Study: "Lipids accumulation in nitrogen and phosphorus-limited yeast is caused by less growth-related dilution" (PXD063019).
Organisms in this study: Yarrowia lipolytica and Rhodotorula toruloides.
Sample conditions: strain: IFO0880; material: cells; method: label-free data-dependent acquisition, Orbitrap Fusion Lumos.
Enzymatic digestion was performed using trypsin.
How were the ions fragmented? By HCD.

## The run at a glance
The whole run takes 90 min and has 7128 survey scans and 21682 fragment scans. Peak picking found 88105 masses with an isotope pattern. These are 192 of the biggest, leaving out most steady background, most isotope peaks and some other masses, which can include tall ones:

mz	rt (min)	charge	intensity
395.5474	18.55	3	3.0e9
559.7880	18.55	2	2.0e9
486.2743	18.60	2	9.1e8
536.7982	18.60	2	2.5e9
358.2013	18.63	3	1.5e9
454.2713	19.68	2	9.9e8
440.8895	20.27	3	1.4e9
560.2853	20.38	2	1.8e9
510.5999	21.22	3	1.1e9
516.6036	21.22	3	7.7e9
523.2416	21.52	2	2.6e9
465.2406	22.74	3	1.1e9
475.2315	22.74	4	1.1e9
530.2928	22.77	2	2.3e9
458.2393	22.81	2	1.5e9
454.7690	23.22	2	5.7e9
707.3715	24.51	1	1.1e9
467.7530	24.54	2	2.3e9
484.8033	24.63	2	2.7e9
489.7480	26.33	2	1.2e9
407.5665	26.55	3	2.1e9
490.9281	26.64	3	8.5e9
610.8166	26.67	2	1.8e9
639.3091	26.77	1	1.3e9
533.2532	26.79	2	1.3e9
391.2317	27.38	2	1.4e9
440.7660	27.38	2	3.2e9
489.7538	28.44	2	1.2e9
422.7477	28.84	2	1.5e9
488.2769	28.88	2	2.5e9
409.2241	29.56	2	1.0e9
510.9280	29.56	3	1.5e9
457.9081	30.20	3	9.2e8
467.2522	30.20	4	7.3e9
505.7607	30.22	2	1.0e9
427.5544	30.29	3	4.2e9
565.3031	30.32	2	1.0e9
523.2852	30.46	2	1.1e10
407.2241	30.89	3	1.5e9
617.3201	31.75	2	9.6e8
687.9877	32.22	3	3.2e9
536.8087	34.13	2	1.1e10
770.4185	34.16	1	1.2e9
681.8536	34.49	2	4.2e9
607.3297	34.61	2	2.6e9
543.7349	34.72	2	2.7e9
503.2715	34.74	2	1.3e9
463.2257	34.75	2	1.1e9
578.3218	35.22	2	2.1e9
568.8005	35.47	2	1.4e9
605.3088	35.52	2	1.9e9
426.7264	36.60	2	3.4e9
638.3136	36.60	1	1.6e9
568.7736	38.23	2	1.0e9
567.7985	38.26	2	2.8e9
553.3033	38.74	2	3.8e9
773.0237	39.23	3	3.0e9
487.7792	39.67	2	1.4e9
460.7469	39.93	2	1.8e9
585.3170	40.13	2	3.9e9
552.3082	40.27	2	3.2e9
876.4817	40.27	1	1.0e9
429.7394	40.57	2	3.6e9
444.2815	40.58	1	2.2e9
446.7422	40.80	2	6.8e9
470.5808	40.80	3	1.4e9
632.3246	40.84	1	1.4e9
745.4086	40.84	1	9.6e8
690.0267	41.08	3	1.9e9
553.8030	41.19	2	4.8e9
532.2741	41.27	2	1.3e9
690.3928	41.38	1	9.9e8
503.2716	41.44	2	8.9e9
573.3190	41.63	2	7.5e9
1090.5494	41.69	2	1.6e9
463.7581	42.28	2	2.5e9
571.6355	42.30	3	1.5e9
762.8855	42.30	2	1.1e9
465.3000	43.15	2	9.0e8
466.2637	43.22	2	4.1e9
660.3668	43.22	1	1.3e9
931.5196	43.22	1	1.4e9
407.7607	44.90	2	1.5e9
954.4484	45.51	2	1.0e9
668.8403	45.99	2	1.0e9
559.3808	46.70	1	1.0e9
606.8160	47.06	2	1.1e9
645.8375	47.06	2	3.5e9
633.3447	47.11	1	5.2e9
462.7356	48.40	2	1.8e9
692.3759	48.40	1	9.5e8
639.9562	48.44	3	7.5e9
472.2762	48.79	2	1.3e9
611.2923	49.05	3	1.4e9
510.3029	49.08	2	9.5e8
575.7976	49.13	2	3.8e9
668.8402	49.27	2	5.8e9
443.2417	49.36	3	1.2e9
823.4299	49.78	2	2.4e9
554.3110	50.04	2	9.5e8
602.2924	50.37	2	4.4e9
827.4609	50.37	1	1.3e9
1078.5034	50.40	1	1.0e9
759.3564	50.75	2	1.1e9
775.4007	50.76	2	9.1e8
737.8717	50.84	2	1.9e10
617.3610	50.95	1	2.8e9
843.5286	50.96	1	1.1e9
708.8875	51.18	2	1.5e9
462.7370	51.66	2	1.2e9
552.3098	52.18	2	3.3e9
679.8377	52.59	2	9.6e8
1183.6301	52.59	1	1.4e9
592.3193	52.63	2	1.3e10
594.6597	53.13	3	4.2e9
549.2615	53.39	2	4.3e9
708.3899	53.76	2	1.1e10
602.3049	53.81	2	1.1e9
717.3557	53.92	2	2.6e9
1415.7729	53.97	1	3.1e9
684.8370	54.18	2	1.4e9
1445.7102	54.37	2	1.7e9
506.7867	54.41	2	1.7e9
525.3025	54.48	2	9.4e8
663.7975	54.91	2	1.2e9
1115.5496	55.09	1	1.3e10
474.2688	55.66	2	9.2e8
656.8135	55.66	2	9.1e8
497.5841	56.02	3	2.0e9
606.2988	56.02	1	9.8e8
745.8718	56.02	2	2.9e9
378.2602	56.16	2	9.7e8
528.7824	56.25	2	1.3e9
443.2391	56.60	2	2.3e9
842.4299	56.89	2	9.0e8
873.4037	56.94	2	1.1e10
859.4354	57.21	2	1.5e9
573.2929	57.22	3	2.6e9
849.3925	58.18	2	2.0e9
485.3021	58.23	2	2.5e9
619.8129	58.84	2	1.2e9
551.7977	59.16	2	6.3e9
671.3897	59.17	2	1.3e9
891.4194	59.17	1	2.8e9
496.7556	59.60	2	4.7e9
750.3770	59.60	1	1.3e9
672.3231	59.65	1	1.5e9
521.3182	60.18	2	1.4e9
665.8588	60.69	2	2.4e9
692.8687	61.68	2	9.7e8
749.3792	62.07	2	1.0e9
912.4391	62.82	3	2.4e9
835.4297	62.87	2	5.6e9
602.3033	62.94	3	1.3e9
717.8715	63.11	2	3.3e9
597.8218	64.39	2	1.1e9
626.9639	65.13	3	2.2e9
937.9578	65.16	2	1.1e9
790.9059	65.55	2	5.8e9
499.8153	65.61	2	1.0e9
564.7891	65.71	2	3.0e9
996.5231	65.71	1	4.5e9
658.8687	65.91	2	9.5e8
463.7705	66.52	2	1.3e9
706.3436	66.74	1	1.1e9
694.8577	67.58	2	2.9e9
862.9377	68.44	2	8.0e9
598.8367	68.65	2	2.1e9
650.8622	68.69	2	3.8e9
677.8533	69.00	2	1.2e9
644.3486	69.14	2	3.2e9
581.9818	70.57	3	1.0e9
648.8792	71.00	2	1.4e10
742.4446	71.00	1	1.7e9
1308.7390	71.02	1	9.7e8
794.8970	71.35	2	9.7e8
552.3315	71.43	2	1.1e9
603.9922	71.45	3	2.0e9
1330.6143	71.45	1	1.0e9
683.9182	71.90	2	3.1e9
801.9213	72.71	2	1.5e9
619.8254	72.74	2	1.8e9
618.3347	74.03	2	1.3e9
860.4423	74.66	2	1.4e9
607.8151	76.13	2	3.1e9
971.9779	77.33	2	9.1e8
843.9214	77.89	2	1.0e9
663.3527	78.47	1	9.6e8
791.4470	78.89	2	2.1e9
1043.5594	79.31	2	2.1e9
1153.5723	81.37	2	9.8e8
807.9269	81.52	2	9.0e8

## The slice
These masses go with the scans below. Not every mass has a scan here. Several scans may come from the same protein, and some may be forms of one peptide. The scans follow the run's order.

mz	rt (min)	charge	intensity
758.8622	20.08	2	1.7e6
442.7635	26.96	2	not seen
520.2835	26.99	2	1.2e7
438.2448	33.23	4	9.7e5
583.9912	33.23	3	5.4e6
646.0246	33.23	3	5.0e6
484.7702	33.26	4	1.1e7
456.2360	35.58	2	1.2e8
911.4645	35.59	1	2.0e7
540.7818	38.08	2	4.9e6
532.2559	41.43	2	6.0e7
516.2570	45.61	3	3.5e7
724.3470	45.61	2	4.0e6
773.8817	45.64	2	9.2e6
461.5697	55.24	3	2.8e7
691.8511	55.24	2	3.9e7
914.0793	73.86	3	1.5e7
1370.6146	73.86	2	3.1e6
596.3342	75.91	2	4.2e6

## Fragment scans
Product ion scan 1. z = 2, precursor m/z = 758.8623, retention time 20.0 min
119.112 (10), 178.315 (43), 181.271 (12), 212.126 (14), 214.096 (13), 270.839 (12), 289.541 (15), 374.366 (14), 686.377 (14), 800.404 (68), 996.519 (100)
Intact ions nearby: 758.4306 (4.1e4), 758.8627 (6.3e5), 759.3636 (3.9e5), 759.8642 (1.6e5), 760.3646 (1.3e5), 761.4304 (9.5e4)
Matched peaks:
* 800.404 = y8
* 996.519 = y10
Assignment: ASM(ox)SQPVPGTQANGR (tentative, 60%)
Source protein: FGENESH: predicted gene_6.502 protein (FGENESH: predicted gene_6.502, A0A0K3CDA4), if the peptide is right

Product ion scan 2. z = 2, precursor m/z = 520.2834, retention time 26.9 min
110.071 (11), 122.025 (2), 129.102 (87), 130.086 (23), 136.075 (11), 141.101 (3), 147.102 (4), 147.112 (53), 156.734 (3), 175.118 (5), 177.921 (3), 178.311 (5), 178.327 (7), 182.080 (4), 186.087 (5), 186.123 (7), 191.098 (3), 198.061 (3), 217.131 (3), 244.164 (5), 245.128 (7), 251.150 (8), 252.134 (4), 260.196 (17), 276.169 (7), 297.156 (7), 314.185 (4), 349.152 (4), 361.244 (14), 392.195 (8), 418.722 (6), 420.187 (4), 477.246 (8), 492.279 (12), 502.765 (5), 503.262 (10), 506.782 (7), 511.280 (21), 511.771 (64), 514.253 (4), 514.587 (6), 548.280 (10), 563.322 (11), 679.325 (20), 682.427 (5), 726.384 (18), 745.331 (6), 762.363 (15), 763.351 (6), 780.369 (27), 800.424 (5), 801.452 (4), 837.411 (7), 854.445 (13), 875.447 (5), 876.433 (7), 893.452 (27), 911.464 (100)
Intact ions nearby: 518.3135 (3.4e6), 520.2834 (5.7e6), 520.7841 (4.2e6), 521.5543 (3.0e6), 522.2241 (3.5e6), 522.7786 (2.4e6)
Matched peaks:
* 147.112 = y1
* 260.196 = y2
* 361.244 = y3
* 492.279 = y4
* 563.322 = y5
* 726.384 = y6
* 854.445 = y7
* 911.464 = y8
* 186.123 = b2
* 314.185 = b3
* 477.246 = b4
* 548.280 = b5
* 679.325 = b6
* 780.369 = b7
* 893.452 = b8
* 129.102 = y1-H2O
* 130.086 = y1-NH3
* 837.411 = y7-NH3
* 418.722 = y7-H2O^2+
* 297.156 = b3-NH3
* 762.363 = b7-H2O
* 763.351 = b7-NH3
* 875.447 = b8-H2O
* 876.433 = b8-NH3
* 511.280 = prec-H2O^2+
* 511.771 = prec-NH3^2+
* 186.087 = internal GQ
* 349.152 = internal GQY
* 420.187 = internal GQYA
* 136.075 = Imm-Y
Assignment: KGQYAMTLK (confident, 99%)
Source protein: Delta-9 fatty acid desaturase (SCD, A0A191UMV5)

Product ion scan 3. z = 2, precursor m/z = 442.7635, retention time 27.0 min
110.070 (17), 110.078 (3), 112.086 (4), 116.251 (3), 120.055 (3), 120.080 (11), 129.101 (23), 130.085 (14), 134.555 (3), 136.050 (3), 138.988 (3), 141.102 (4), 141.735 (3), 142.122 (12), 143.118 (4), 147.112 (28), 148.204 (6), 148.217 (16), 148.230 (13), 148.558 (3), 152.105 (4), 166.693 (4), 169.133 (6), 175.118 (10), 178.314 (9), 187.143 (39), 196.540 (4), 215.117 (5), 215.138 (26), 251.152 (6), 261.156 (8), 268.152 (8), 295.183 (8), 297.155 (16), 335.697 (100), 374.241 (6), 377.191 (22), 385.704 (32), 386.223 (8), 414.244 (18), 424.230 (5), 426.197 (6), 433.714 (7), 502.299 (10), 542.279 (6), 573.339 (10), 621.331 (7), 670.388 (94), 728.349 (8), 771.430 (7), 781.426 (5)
Matched peaks:
* 147.112 = y1
* 261.156 = y2
* 374.241 = y3
* 502.299 = y4
* 573.339 = y5
* 670.388 = y6
* 335.697 = y6^2+
* 771.430 = y7
* 386.223 = y7^2+
* 215.138 = b2
* 129.101 = y1-H2O
* 130.085 = y1-NH3
* 187.143 = a2
* 297.155 = internal PAQ
Assignment: ITPAQLNK (confident, 99%)
Source protein: NodB homology domain-containing protein (AAT19DRAFT_12753, A0A2T0ACK1)

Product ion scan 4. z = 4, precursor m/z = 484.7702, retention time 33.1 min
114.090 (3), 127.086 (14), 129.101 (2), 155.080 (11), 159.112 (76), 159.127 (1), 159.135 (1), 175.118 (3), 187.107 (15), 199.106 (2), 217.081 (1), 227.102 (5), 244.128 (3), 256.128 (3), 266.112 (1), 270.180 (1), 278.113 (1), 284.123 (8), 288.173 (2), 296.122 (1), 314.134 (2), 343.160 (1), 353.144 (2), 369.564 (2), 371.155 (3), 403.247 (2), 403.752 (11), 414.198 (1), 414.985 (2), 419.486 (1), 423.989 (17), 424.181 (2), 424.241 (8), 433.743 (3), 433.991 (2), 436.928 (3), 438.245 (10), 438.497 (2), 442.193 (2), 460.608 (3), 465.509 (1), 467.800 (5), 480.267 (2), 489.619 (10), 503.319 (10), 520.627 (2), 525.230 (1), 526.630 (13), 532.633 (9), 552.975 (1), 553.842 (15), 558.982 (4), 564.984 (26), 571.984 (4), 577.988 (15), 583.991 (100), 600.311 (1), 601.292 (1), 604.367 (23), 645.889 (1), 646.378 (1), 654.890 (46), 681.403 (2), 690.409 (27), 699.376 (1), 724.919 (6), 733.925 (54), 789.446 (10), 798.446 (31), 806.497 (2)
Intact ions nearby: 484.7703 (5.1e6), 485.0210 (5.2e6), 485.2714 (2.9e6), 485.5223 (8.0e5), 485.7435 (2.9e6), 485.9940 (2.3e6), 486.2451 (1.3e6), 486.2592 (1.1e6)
Matched peaks:
* 175.118 = y1
* 806.497 = y7
* 403.752 = y7^2+
* 467.800 = y8^2+
* 503.319 = y9^2+
* 553.842 = y10^2+
* 369.564 = y10^3+
* 604.367 = y11^2+
* 403.247 = y11^3+
* 654.890 = y12^2+
* 436.928 = y12^3+
* 690.409 = y13^2+
* 460.608 = y13^3+
* 733.925 = y14^2+
* 489.619 = y14^3+
* 798.446 = y15^2+
* 532.633 = y15^3+
* 564.984 = y16^3+
* 423.989 = y16^4+
* 583.991 = y17^3+
* 438.245 = y17^4+
* 187.107 = b2
* 244.128 = b3
* 645.889 = y12-H2O^2+
* 646.378 = y12-NH3^2+
* 681.403 = y13-H2O^2+
* 724.919 = y14-H2O^2+
* 789.446 = y15-H2O^2+
* 159.112 = a2
* 480.267 = prec-H2O^4+
* 127.086 = internal GP-CO
* 155.080 = internal GP
* 199.106 = internal PE-CO
* 217.081 = internal ES
* 227.102 = internal PE
* 266.112 = internal GPE-H2O
* 284.123 = internal GPE
* 296.122 = internal PES-H2O
* 314.134 = internal PES
* 371.155 = internal GPES
* 424.241 = y16^4+ isotope
* 438.497 = y17^4+ isotope
Assignment: SVGPESATTTAKPPRAPLR (confident, 99%)
Source protein: Delta-9 fatty acid desaturase (SCD, A0A191UMV5)

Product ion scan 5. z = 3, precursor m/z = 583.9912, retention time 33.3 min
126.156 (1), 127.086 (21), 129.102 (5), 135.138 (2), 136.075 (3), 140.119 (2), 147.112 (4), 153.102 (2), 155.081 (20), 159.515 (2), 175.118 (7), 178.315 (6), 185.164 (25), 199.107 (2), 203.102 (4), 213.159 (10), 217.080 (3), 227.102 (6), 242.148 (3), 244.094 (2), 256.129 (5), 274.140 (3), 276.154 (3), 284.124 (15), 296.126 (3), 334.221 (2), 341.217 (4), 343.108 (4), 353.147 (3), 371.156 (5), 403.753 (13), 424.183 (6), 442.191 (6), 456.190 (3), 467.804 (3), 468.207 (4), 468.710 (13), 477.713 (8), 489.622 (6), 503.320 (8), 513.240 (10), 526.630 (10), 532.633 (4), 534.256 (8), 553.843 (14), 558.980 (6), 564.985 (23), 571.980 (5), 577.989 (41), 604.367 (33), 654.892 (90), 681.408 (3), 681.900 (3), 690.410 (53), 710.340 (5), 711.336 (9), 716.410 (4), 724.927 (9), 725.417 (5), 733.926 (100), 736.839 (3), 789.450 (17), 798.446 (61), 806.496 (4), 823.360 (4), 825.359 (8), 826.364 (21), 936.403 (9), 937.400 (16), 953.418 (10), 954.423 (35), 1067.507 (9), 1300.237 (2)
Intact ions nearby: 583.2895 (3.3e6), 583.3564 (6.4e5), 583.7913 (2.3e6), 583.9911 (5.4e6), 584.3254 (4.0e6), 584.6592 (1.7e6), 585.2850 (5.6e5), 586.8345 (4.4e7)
Against scan 4, this peptide measures about 186.10 Da lighter. The two peak together, so the shorter may have broken off the longer in the ion source. Recurring here: scan 4's y11^2+, y12^2+, y13^2+, y14^2+, y14^3+, y15^2+, y15^3+ and y16^3+.
Matched peaks:
* 175.118 = y1
* 806.496 = y7
* 403.753 = y7^2+
* 467.804 = y8^2+
* 503.320 = y9^2+
* 553.843 = y10^2+
* 604.367 = y11^2+
* 654.892 = y12^2+
* 690.410 = y13^2+
* 733.926 = y14^2+
* 489.622 = y14^3+
* 798.446 = y15^2+
* 532.633 = y15^3+
* 564.985 = y16^3+
* 155.081 = b2
* 284.124 = b3
* 371.156 = b4
* 442.191 = b5
* 681.408 = y13-H2O^2+
* 681.900 = y13-NH3^2+
* 724.927 = y14-H2O^2+
* 725.417 = y14-NH3^2+
* 789.450 = y15-H2O^2+
* 353.147 = b4-H2O
* 424.183 = b5-H2O
* 127.086 = a2
* 256.129 = a3
* 577.989 = prec-H2O^3+
* 199.107 = internal PE-CO
* 203.102 = internal TT
* 217.080 = internal ES
* 227.102 = internal PE
* 274.140 = internal ATT
Assignment: GPESATTTAKPPRAPLR (confident, 99%)
Source protein: Delta-9 fatty acid desaturase (SCD, A0A191UMV5)

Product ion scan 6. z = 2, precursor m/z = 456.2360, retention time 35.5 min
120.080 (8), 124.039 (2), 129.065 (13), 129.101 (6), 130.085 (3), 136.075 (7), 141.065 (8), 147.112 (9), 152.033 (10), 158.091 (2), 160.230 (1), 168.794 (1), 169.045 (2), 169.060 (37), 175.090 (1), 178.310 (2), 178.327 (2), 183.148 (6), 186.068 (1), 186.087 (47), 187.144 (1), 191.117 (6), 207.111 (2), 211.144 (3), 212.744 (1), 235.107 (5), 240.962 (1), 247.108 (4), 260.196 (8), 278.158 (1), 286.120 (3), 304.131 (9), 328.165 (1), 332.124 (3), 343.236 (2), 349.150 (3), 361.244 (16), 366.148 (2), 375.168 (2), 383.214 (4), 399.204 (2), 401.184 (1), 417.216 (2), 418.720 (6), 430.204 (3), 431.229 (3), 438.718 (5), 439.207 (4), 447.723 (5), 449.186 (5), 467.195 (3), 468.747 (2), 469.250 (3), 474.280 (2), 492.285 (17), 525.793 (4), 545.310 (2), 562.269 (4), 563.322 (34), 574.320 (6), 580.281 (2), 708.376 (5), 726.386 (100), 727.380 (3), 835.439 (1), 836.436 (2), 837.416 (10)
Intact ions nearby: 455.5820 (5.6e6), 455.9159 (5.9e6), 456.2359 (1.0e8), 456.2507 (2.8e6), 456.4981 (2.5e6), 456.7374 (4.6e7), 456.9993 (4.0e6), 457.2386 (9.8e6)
Relative to scan 2, this peptide measures about 128.09 Da lighter. Shared peaks include scan 2's y1, y2, y3, y4, y5 and y6. Moved by the same mass: scan 2's b3 to 186.087 (b2 here), b4 to 349.150 (b3 here).
Matched peaks:
* 147.112 = y1
* 260.196 = y2
* 361.244 = y3
* 492.285 = y4
* 563.322 = y5
* 726.386 = y6
* 186.087 = b2
* 349.150 = b3
* 129.101 = y1-H2O
* 130.085 = y1-NH3
* 343.236 = y3-H2O
* 545.310 = y5-H2O
* 708.376 = y6-H2O
* 836.436 = y7-H2O
* 837.416 = y7-NH3
* 418.720 = y7-H2O^2+
* 169.060 = b2-NH3
* 332.124 = b3-NH3
* 158.091 = a2
* 447.723 = prec-NH3^2+
* 207.111 = internal YA-CO
* 235.107 = internal YA
* 286.120 = internal AMT-H2O
* 304.131 = internal AMT
* 366.148 = internal YAM
* 417.216 = internal AMTL
* 467.195 = internal YAMT
* 136.075 = Imm-Y
Assignment: GQYAMTLK (confident, 99%)
Source protein: Delta-9 fatty acid desaturase (SCD, A0A191UMV5)

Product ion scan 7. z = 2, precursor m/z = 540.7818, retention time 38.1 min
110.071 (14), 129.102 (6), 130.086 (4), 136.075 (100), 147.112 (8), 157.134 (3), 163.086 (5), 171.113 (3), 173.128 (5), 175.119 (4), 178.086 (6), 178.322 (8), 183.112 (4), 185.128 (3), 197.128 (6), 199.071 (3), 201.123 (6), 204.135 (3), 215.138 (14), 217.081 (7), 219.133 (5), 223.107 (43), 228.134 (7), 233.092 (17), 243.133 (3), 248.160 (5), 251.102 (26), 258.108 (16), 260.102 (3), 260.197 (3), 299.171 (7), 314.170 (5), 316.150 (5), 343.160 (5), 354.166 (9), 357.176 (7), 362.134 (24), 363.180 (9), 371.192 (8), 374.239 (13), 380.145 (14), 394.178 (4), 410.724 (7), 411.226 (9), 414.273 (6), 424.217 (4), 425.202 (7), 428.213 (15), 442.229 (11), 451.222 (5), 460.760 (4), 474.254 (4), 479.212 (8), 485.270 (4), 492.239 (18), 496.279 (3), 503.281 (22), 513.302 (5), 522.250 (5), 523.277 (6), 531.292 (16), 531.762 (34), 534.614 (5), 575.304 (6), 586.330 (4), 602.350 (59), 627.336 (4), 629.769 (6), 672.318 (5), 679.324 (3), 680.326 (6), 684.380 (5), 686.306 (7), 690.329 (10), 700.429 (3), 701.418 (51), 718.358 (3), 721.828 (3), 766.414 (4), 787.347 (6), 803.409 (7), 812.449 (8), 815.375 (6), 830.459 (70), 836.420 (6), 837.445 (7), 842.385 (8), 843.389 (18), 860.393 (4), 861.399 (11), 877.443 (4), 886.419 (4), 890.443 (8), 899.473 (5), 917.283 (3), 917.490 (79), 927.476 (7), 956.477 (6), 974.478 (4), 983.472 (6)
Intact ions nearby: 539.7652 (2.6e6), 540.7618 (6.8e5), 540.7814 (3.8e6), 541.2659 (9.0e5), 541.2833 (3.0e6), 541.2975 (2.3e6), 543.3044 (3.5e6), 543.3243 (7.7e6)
Matched peaks:
* 147.112 = y1
* 260.197 = y2
* 374.239 = y3
* 503.281 = y4
* 602.350 = y5
* 701.418 = y6
* 830.459 = y7
* 917.490 = y8
* 251.102 = b2
* 380.145 = b3
* 479.212 = b4
* 129.102 = y1-H2O
* 130.086 = y1-NH3
* 485.270 = y4-H2O
* 812.449 = y7-H2O
* 899.473 = y8-H2O
* 233.092 = b2-H2O
* 362.134 = b3-H2O
* 223.107 = a2
* 199.071 = internal SE-H2O
* 217.081 = internal SE
* 228.134 = internal NL
* 316.150 = internal SEV
* 343.160 = internal VEN
* 357.176 = internal ENL
* 442.229 = internal VVEN
* 136.075 = Imm-Y
Assignment: YSEVVENLK (confident, 99%)
Source protein: Delta-9 fatty acid desaturase (SCD, A0A191UMV5)

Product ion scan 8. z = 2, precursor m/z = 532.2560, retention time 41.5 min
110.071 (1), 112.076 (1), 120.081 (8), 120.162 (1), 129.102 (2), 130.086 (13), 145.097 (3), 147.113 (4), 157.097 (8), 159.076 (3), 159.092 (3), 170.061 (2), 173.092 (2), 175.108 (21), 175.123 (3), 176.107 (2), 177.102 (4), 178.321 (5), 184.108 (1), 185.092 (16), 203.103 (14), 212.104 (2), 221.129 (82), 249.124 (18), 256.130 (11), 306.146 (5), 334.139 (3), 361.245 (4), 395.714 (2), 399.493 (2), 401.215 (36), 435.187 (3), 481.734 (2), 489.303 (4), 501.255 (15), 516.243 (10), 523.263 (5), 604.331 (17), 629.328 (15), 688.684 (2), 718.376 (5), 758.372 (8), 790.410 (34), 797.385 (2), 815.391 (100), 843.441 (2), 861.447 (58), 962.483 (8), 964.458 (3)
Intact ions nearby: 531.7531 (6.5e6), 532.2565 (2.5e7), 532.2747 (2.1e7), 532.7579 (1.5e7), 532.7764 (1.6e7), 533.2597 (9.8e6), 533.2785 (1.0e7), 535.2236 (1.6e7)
Matched peaks:
* 401.215 = y3
* 516.243 = y4
* 629.328 = y5
* 758.372 = y6
* 815.391 = y7
* 481.734 = y8^2+
* 249.124 = b2
* 306.146 = b3
* 435.187 = b4
* 797.385 = y7-H2O
* 221.129 = a2
* 334.139 = internal FGE
* 120.081 = Imm-F
Assignment: TFGEIDPER (confident, 99%)
Source protein: Dipeptidyl-peptidase V (AAT19DRAFT_8736, A0A2T0AI30)
Apparently also in the isolation window: TTAWDQTLK (2+), giving y1 147.113, b2 203.103, y3 361.245, y4 489.303, y5 604.331, y6 790.410, y7 861.447

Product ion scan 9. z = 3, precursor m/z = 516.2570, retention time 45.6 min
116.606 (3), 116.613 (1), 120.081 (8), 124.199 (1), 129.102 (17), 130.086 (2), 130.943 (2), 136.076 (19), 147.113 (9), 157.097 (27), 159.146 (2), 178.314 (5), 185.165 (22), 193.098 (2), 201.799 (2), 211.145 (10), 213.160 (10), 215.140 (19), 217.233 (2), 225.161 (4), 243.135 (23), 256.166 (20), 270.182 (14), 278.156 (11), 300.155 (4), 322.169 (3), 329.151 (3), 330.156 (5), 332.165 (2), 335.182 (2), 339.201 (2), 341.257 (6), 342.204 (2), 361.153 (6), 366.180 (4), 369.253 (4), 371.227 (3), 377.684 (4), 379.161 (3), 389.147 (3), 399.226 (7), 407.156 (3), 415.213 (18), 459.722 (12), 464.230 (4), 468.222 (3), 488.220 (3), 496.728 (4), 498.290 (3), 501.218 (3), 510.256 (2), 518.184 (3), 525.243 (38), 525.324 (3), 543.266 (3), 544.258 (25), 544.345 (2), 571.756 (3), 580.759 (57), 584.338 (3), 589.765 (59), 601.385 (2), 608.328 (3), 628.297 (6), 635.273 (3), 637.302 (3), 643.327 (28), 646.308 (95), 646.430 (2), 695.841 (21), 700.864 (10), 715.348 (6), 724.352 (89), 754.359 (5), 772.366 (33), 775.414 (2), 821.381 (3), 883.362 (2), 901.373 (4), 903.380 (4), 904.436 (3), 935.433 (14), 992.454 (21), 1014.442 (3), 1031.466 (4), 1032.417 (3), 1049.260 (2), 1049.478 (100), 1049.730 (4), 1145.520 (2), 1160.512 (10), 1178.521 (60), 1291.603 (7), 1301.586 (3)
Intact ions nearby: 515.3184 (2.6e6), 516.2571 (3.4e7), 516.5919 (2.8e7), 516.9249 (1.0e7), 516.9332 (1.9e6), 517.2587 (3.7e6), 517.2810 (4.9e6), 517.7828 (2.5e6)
Matched peaks:
* 147.113 = y1
* 278.156 = y2
* 415.213 = y3
* 544.258 = y4
* 643.327 = y5
* 322.169 = y5^2+
* 772.366 = y6
* 935.433 = y7
* 468.222 = y7^2+
* 992.454 = y8
* 496.728 = y8^2+
* 1049.478 = y9
* 525.243 = y9^2+
* 1178.521 = y10
* 589.765 = y10^2+
* 1291.603 = y11
* 646.308 = y11^2+
* 695.841 = y12^2+
* 464.230 = y12^3+
* 724.352 = y13^2+
* 157.097 = b2
* 256.166 = b3
* 369.253 = b4
* 498.290 = b5
* 775.414 = b8
* 904.436 = b9
* 130.086 = y1-NH3
* 754.359 = y6-H2O
* 377.684 = y6-H2O^2+
* 488.220 = y8-NH3^2+
* 1031.466 = y9-H2O
* 1160.512 = y10-H2O
* 580.759 = y10-H2O^2+
* 637.302 = y11-H2O^2+
* 715.348 = y13-H2O^2+
* 129.102 = a2
* 341.257 = a4
* 510.256 = prec-H2O^3+
* 185.165 = internal VI-CO
* 213.160 = internal VI
* 215.140 = internal IE-CO
* 243.135 = internal IE
* 270.182 = internal GVI
* 300.155 = internal IEG
* 342.204 = internal VIE
* 366.180 = internal VEH
* 399.226 = internal GVIE
* 407.156 = internal EGGY
* 136.076 = Imm-Y
Assignment: VGVIEGGYEVEHMK (confident, 99%)
Source protein: Delta-9 fatty acid desaturase (SCD, A0A191UMV5)

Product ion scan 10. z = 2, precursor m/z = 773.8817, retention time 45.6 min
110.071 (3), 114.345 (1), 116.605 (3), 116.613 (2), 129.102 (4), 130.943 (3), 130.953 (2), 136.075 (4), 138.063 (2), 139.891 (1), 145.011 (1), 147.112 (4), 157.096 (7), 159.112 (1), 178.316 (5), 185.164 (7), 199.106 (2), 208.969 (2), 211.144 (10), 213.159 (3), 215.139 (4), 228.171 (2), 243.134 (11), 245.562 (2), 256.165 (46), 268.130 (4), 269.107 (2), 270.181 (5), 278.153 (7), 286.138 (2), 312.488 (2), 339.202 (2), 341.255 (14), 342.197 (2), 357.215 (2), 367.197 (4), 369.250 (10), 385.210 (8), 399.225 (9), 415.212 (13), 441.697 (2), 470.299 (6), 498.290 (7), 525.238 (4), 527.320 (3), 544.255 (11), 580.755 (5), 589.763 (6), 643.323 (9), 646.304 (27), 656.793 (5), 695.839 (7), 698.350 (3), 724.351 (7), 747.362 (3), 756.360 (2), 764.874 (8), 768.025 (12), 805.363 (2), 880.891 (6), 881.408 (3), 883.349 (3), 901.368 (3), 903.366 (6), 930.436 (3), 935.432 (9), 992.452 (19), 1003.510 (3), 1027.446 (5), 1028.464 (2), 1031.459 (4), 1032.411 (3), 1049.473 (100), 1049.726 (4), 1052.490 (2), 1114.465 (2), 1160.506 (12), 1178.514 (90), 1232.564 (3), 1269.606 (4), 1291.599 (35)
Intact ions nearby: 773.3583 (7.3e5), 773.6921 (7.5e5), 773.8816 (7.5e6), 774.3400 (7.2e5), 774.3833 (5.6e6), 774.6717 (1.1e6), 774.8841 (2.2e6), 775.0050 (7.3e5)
Same neutral mass as scan 9, in a different charge state and at about the same time. Recurring here: scan 9's y9, y9^2+, y10, y10^2+, y11, y11^2+, y12^2+ and y13^2+.
Matched peaks:
* 147.112 = y1
* 278.153 = y2
* 415.212 = y3
* 544.255 = y4
* 643.323 = y5
* 935.432 = y7
* 992.452 = y8
* 1049.473 = y9
* 525.238 = y9^2+
* 1178.514 = y10
* 589.763 = y10^2+
* 1291.599 = y11
* 646.304 = y11^2+
* 695.839 = y12^2+
* 724.351 = y13^2+
* 157.096 = b2
* 256.165 = b3
* 369.250 = b4
* 498.290 = b5
* 1003.510 = b10
* 1269.606 = b12
* 1031.459 = y9-H2O
* 1160.506 = y10-H2O
* 580.755 = y10-H2O^2+
* 129.102 = a2
* 228.171 = a3
* 341.255 = a4
* 470.299 = a5
* 764.874 = prec-H2O^2+
* 185.164 = internal VI-CO
* 213.159 = internal VI
* 215.139 = internal IE-CO
* 243.134 = internal IE
* 269.107 = internal HM
* 270.181 = internal GVI
* 399.225 = internal GVIE
* 110.071 = Imm-H
* 136.075 = Imm-Y
Assignment: VGVIEGGYEVEHMK (confident, 99%)
Source protein: Delta-9 fatty acid desaturase (SCD, A0A191UMV5)

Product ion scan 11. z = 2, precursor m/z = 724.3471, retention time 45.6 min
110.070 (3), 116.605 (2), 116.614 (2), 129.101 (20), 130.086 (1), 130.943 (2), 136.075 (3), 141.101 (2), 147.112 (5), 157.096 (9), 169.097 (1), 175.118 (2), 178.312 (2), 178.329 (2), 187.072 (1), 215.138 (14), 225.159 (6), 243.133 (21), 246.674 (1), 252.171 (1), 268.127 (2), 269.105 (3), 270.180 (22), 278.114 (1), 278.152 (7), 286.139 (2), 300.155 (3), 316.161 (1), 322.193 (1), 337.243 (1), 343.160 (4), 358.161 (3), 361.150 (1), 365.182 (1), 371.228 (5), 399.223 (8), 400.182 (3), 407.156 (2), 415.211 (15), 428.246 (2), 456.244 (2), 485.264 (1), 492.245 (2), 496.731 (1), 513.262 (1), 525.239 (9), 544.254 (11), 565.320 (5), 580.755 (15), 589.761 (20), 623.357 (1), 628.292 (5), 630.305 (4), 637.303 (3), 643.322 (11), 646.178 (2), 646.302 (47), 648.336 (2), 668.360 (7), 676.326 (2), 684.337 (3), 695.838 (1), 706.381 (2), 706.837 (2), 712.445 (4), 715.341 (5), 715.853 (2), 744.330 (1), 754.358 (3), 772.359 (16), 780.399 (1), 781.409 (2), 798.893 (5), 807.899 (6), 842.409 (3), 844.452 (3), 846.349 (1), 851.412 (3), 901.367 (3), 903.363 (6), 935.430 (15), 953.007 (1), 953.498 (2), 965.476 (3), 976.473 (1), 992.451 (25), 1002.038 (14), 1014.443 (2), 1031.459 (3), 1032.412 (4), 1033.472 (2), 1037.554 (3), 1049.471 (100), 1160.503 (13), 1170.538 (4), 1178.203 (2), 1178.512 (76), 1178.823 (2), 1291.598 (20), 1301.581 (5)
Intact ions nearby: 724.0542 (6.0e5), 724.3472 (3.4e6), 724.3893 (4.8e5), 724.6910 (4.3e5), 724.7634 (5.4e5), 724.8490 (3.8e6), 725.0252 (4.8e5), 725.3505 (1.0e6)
Against scan 10, the neutral mass is about 99.07 Da lighter. The peaks in common include that scan's y8, y9, y9^2+, y10, y10^2+, y11, y11^2+ and y12^2+. Shifted by that mass: that scan's b3 to 157.096 (b2 here), b4 to 270.180 (b3 here), b5 to 399.223 (b4 here), b12 to 1170.538 (b11 here).
Matched peaks:
* 147.112 = y1
* 278.152 = y2
* 415.211 = y3
* 544.254 = y4
* 643.322 = y5
* 772.359 = y6
* 935.430 = y7
* 992.451 = y8
* 496.731 = y8^2+
* 1049.471 = y9
* 525.239 = y9^2+
* 1178.512 = y10
* 589.761 = y10^2+
* 1291.598 = y11
* 646.302 = y11^2+
* 695.838 = y12^2+
* 157.096 = b2
* 270.180 = b3
* 399.223 = b4
* 456.244 = b5
* 513.262 = b6
* 676.326 = b7
* 1033.472 = b10
* 1170.538 = b11
* 1301.581 = b12
* 130.086 = y1-NH3
* 754.358 = y6-H2O
* 1031.459 = y9-H2O
* 1160.503 = y10-H2O
* 580.755 = y10-H2O^2+
* 637.303 = y11-H2O^2+
* 252.171 = b3-H2O
* 129.101 = a2
* 371.228 = a4
* 648.336 = a7
* 715.341 = prec-H2O^2+
* 187.072 = internal EG
* 215.138 = internal IE-CO
* 243.133 = internal IE
* 269.105 = internal HM
* 278.114 = internal GGY
* 300.155 = internal IEG
* 358.161 = internal EVE
* 407.156 = internal EGGY
* 110.070 = Imm-H
* 136.075 = Imm-Y
Assignment: GVIEGGYEVEHMK (confident, 99%)
Source protein: Delta-9 fatty acid desaturase (SCD, A0A191UMV5)

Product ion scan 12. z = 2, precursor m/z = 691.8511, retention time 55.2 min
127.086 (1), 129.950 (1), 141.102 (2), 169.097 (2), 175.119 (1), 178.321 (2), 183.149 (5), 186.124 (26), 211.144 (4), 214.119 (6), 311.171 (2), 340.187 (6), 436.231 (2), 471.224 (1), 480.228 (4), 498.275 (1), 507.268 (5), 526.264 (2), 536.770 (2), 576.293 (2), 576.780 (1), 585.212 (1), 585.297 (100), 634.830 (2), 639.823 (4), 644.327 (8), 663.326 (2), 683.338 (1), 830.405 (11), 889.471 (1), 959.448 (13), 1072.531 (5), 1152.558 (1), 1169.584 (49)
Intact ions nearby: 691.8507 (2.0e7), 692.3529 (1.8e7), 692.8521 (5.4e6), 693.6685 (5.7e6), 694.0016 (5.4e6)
Matched peaks:
* 175.119 = y1
* 436.231 = y3
* 507.268 = y4
* 644.327 = y5
* 830.405 = y6
* 959.448 = y7
* 480.228 = y7^2+
* 1072.531 = y8
* 536.770 = y8^2+
* 1169.584 = y9
* 585.297 = y9^2+
* 634.830 = y10^2+
* 214.119 = b2
* 311.171 = b3
* 471.224 = y7-H2O^2+
* 1152.558 = y9-NH3
* 576.293 = y9-H2O^2+
* 576.780 = y9-NH3^2+
* 186.124 = a2
* 683.338 = prec-NH3^2+
* 183.149 = internal PI-CO
* 211.144 = internal PI
* 340.187 = internal PIE
* 526.264 = internal PIEW
* 663.326 = internal PIEWH
Assignment: NVPIEWHAFNR (confident, 99%)
Source protein: RHTO0S19e02674g1_1 (RHTO0S_19e02674g, A0A061BNQ4)

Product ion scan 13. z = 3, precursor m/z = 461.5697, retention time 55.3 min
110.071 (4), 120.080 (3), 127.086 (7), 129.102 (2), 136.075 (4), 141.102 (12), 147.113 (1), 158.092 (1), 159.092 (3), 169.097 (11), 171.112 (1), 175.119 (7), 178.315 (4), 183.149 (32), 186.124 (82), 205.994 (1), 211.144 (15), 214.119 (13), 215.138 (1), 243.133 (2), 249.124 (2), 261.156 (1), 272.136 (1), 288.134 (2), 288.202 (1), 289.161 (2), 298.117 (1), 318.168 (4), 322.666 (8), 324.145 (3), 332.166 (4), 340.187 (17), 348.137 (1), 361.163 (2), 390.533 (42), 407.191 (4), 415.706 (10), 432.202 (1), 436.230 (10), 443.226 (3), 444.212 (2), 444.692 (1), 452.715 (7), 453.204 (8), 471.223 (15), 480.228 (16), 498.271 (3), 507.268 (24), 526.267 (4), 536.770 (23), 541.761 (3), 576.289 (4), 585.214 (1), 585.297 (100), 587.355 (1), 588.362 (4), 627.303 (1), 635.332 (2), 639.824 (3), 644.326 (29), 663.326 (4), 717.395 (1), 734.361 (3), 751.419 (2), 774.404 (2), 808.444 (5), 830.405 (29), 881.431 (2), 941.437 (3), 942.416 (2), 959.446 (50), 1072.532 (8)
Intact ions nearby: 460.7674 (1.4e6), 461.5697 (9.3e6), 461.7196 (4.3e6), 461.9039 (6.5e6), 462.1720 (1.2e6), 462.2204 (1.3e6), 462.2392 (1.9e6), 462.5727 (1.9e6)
The same neutral mass as scan 12, in a different charge state and at about the same time. The peaks in common include scan 12's y4, y5, y6, y7, y7^2+, y8, y8^2+ and y9^2+.
Matched peaks:
* 175.119 = y1
* 289.161 = y2
* 436.230 = y3
* 507.268 = y4
* 644.326 = y5
* 322.666 = y5^2+
* 830.405 = y6
* 415.706 = y6^2+
* 959.446 = y7
* 480.228 = y7^2+
* 1072.532 = y8
* 536.770 = y8^2+
* 585.297 = y9^2+
* 390.533 = y9^3+
* 214.119 = b2
* 158.092 = y1-NH3
* 272.136 = y2-NH3
* 627.303 = y5-NH3
* 407.191 = y6-NH3^2+
* 941.437 = y7-H2O
* 942.416 = y7-NH3
* 471.223 = y7-H2O^2+
* 576.289 = y9-H2O^2+
* 186.124 = a2
* 183.149 = internal PI-CO
* 211.144 = internal PI
* 215.138 = internal IE-CO
* 243.133 = internal IE
* 324.145 = internal WH
* 340.187 = internal PIE
* 526.267 = internal PIEW
* 663.326 = internal PIEWH
* 734.361 = internal PIEWHA
* 110.071 = Imm-H
* 120.080 = Imm-F
* 159.092 = Imm-W
Assignment: NVPIEWHAFNR (confident, 99%)
Source protein: RHTO0S19e02674g1_1 (RHTO0S_19e02674g, A0A061BNQ4)

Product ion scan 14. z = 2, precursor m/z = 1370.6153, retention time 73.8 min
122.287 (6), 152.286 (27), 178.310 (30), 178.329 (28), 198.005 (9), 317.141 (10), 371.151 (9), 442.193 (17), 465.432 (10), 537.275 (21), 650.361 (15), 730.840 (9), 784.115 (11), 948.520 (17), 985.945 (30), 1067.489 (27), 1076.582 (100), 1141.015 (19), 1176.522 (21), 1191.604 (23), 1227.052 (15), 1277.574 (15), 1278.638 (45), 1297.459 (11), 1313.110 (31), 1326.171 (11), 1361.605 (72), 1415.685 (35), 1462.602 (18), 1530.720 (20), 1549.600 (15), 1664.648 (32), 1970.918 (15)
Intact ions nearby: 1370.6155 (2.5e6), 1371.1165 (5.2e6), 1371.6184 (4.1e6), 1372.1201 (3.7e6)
Matched peaks:
* 537.275 = y4
* 650.361 = y5
* 948.520 = y8
* 1076.582 = y10
* 1191.604 = y11
* 1278.638 = y12
* 1415.685 = y13
* 1530.720 = y14
* 1970.918 = y18
* 985.945 = y18^2+
* 1067.489 = y19^2+
* 1141.015 = y20^2+
* 1176.522 = y21^2+
* 1227.052 = y22^2+
* 1277.574 = y23^2+
* 1313.110 = y24^2+
* 1462.602 = b13
* 1549.600 = b14
* 1664.648 = b15
* 371.151 = b4-H2O
* 442.193 = b5-H2O
* 1361.605 = prec-H2O^2+
Assignment: DATTAFYGGYYDHSN(deam)GAANLLAQYR (confident, 99%)
Source protein: Delta-9 fatty acid desaturase (SCD, A0A191UMV5)

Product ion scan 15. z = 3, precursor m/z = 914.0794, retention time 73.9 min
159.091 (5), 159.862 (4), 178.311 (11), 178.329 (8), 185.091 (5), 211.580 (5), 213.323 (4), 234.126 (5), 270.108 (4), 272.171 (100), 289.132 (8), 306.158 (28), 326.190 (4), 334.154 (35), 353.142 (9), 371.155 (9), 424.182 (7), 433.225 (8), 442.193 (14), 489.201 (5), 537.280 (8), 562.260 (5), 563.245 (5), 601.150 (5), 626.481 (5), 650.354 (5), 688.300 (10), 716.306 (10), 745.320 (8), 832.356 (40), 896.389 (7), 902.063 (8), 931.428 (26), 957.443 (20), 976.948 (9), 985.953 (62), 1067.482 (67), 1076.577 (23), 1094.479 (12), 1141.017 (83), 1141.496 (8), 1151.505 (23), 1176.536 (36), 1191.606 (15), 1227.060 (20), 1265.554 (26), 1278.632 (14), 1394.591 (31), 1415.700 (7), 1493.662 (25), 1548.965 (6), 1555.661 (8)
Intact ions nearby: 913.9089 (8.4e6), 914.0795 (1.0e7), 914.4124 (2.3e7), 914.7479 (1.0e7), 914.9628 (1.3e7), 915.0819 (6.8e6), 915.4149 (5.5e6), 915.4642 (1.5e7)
The same neutral mass as scan 14, in a different charge state and at about the same time. Recurring here: that scan's y11, y12, y13, y18^2+, y19^2+, y20^2+, y21^2+ and y22^2+.
Matched peaks:
* 537.280 = y4
* 650.354 = y5
* 1076.577 = y10
* 1191.606 = y11
* 1278.632 = y12
* 1415.700 = y13
* 957.443 = y17^2+
* 985.953 = y18^2+
* 1067.482 = y19^2+
* 1141.017 = y20^2+
* 1176.536 = y21^2+
* 1227.060 = y22^2+
* 976.948 = y18-H2O^2+
* 270.108 = b3-H2O
* 371.155 = b4-H2O
* 442.193 = b5-H2O
Assignment: DATTAFYGGYYDHSN(deam)GAANLLAQYR (confident, 98%)
Source protein: Delta-9 fatty acid desaturase (SCD, A0A191UMV5)

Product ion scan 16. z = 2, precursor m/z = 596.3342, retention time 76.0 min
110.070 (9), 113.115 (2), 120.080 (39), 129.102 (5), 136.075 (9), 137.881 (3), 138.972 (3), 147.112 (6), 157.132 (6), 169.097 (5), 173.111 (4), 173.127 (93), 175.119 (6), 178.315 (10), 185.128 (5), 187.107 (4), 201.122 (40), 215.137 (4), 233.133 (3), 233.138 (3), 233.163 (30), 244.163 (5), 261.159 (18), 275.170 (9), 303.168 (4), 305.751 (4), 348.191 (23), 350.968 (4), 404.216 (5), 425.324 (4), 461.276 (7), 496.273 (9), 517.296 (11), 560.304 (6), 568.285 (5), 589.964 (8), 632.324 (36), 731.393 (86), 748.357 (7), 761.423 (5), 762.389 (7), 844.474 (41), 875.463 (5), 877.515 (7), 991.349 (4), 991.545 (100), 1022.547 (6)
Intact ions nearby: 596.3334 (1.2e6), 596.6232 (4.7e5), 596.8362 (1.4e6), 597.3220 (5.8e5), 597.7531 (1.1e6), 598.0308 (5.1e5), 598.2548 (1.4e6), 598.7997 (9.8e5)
Matched peaks:
* 147.112 = y1
* 275.170 = y3
* 404.216 = y4
* 517.296 = y5
* 632.324 = y6
* 731.393 = y7
* 844.474 = y8
* 991.545 = y9
* 496.273 = y9^2+
* 201.122 = b2
* 348.191 = b3
* 461.276 = b4
* 129.102 = y1-H2O
* 173.127 = a2
* 233.163 = internal IF-CO
* 261.159 = internal IF
* 120.080 = Imm-F
Assignment: SIFLVDIEGAK (confident, 99%)
Source protein: Dipeptidyl-peptidase V (AAT19DRAFT_8736, A0A2T0AI30)

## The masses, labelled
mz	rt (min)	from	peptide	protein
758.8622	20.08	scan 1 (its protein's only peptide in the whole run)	ASM(ox)SQPVPGTQANGR (uncertain)	FGENESH: predicted gene_6.502 protein (A0A0K3CDA4), if the peptide is right (rests on one peptide)
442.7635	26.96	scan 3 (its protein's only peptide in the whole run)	ITPAQLNK	NodB homology domain-containing protein (A0A2T0ACK1) (rests on one peptide)
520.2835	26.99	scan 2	KGQYAMTLK	SCD
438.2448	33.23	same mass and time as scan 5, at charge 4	GPESATTTAKPPRAPLR	SCD
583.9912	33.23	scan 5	GPESATTTAKPPRAPLR	SCD
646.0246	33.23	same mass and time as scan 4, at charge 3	SVGPESATTTAKPPRAPLR	SCD
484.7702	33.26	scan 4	SVGPESATTTAKPPRAPLR	SCD
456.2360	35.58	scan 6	GQYAMTLK	SCD
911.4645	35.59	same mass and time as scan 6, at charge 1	GQYAMTLK	SCD
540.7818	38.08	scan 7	YSEVVENLK	SCD
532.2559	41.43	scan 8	TFGEIDPER	Dipeptidyl-peptidase V (A0A2T0AI30)
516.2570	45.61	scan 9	VGVIEGGYEVEHMK	SCD
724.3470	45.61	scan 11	GVIEGGYEVEHMK	SCD
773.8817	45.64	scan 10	VGVIEGGYEVEHMK	SCD
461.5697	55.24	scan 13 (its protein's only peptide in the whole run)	NVPIEWHAFNR	RHTO0S19e02674g1_1 (A0A061BNQ4) (rests on one peptide)
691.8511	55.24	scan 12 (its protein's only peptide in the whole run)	NVPIEWHAFNR	RHTO0S19e02674g1_1 (A0A061BNQ4) (rests on one peptide)
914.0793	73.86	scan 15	DATTAFYGGYYDHSN(deam)GAANLLAQYR	SCD
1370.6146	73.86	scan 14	DATTAFYGGYYDHSN(deam)GAANLLAQYR	SCD
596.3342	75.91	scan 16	SIFLVDIEGAK	Dipeptidyl-peptidase V (A0A2T0AI30)

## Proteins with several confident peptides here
- Scans 2, 4, 5, 6, 7, 9, 10, 11, 14 and 15: 8 peptides of Delta-9 fatty acid desaturase (SCD, A0A191UMV5). These scans cover residues 14-32, 364-372, 438-476 and 478-486 of its 545 residues.
- Scans 8 and 16: 2 peptides of Dipeptidyl-peptidase V (AAT19DRAFT_8736, A0A2T0AI30). These scans cover residues 52-62 and 655-663 of its 817 residues.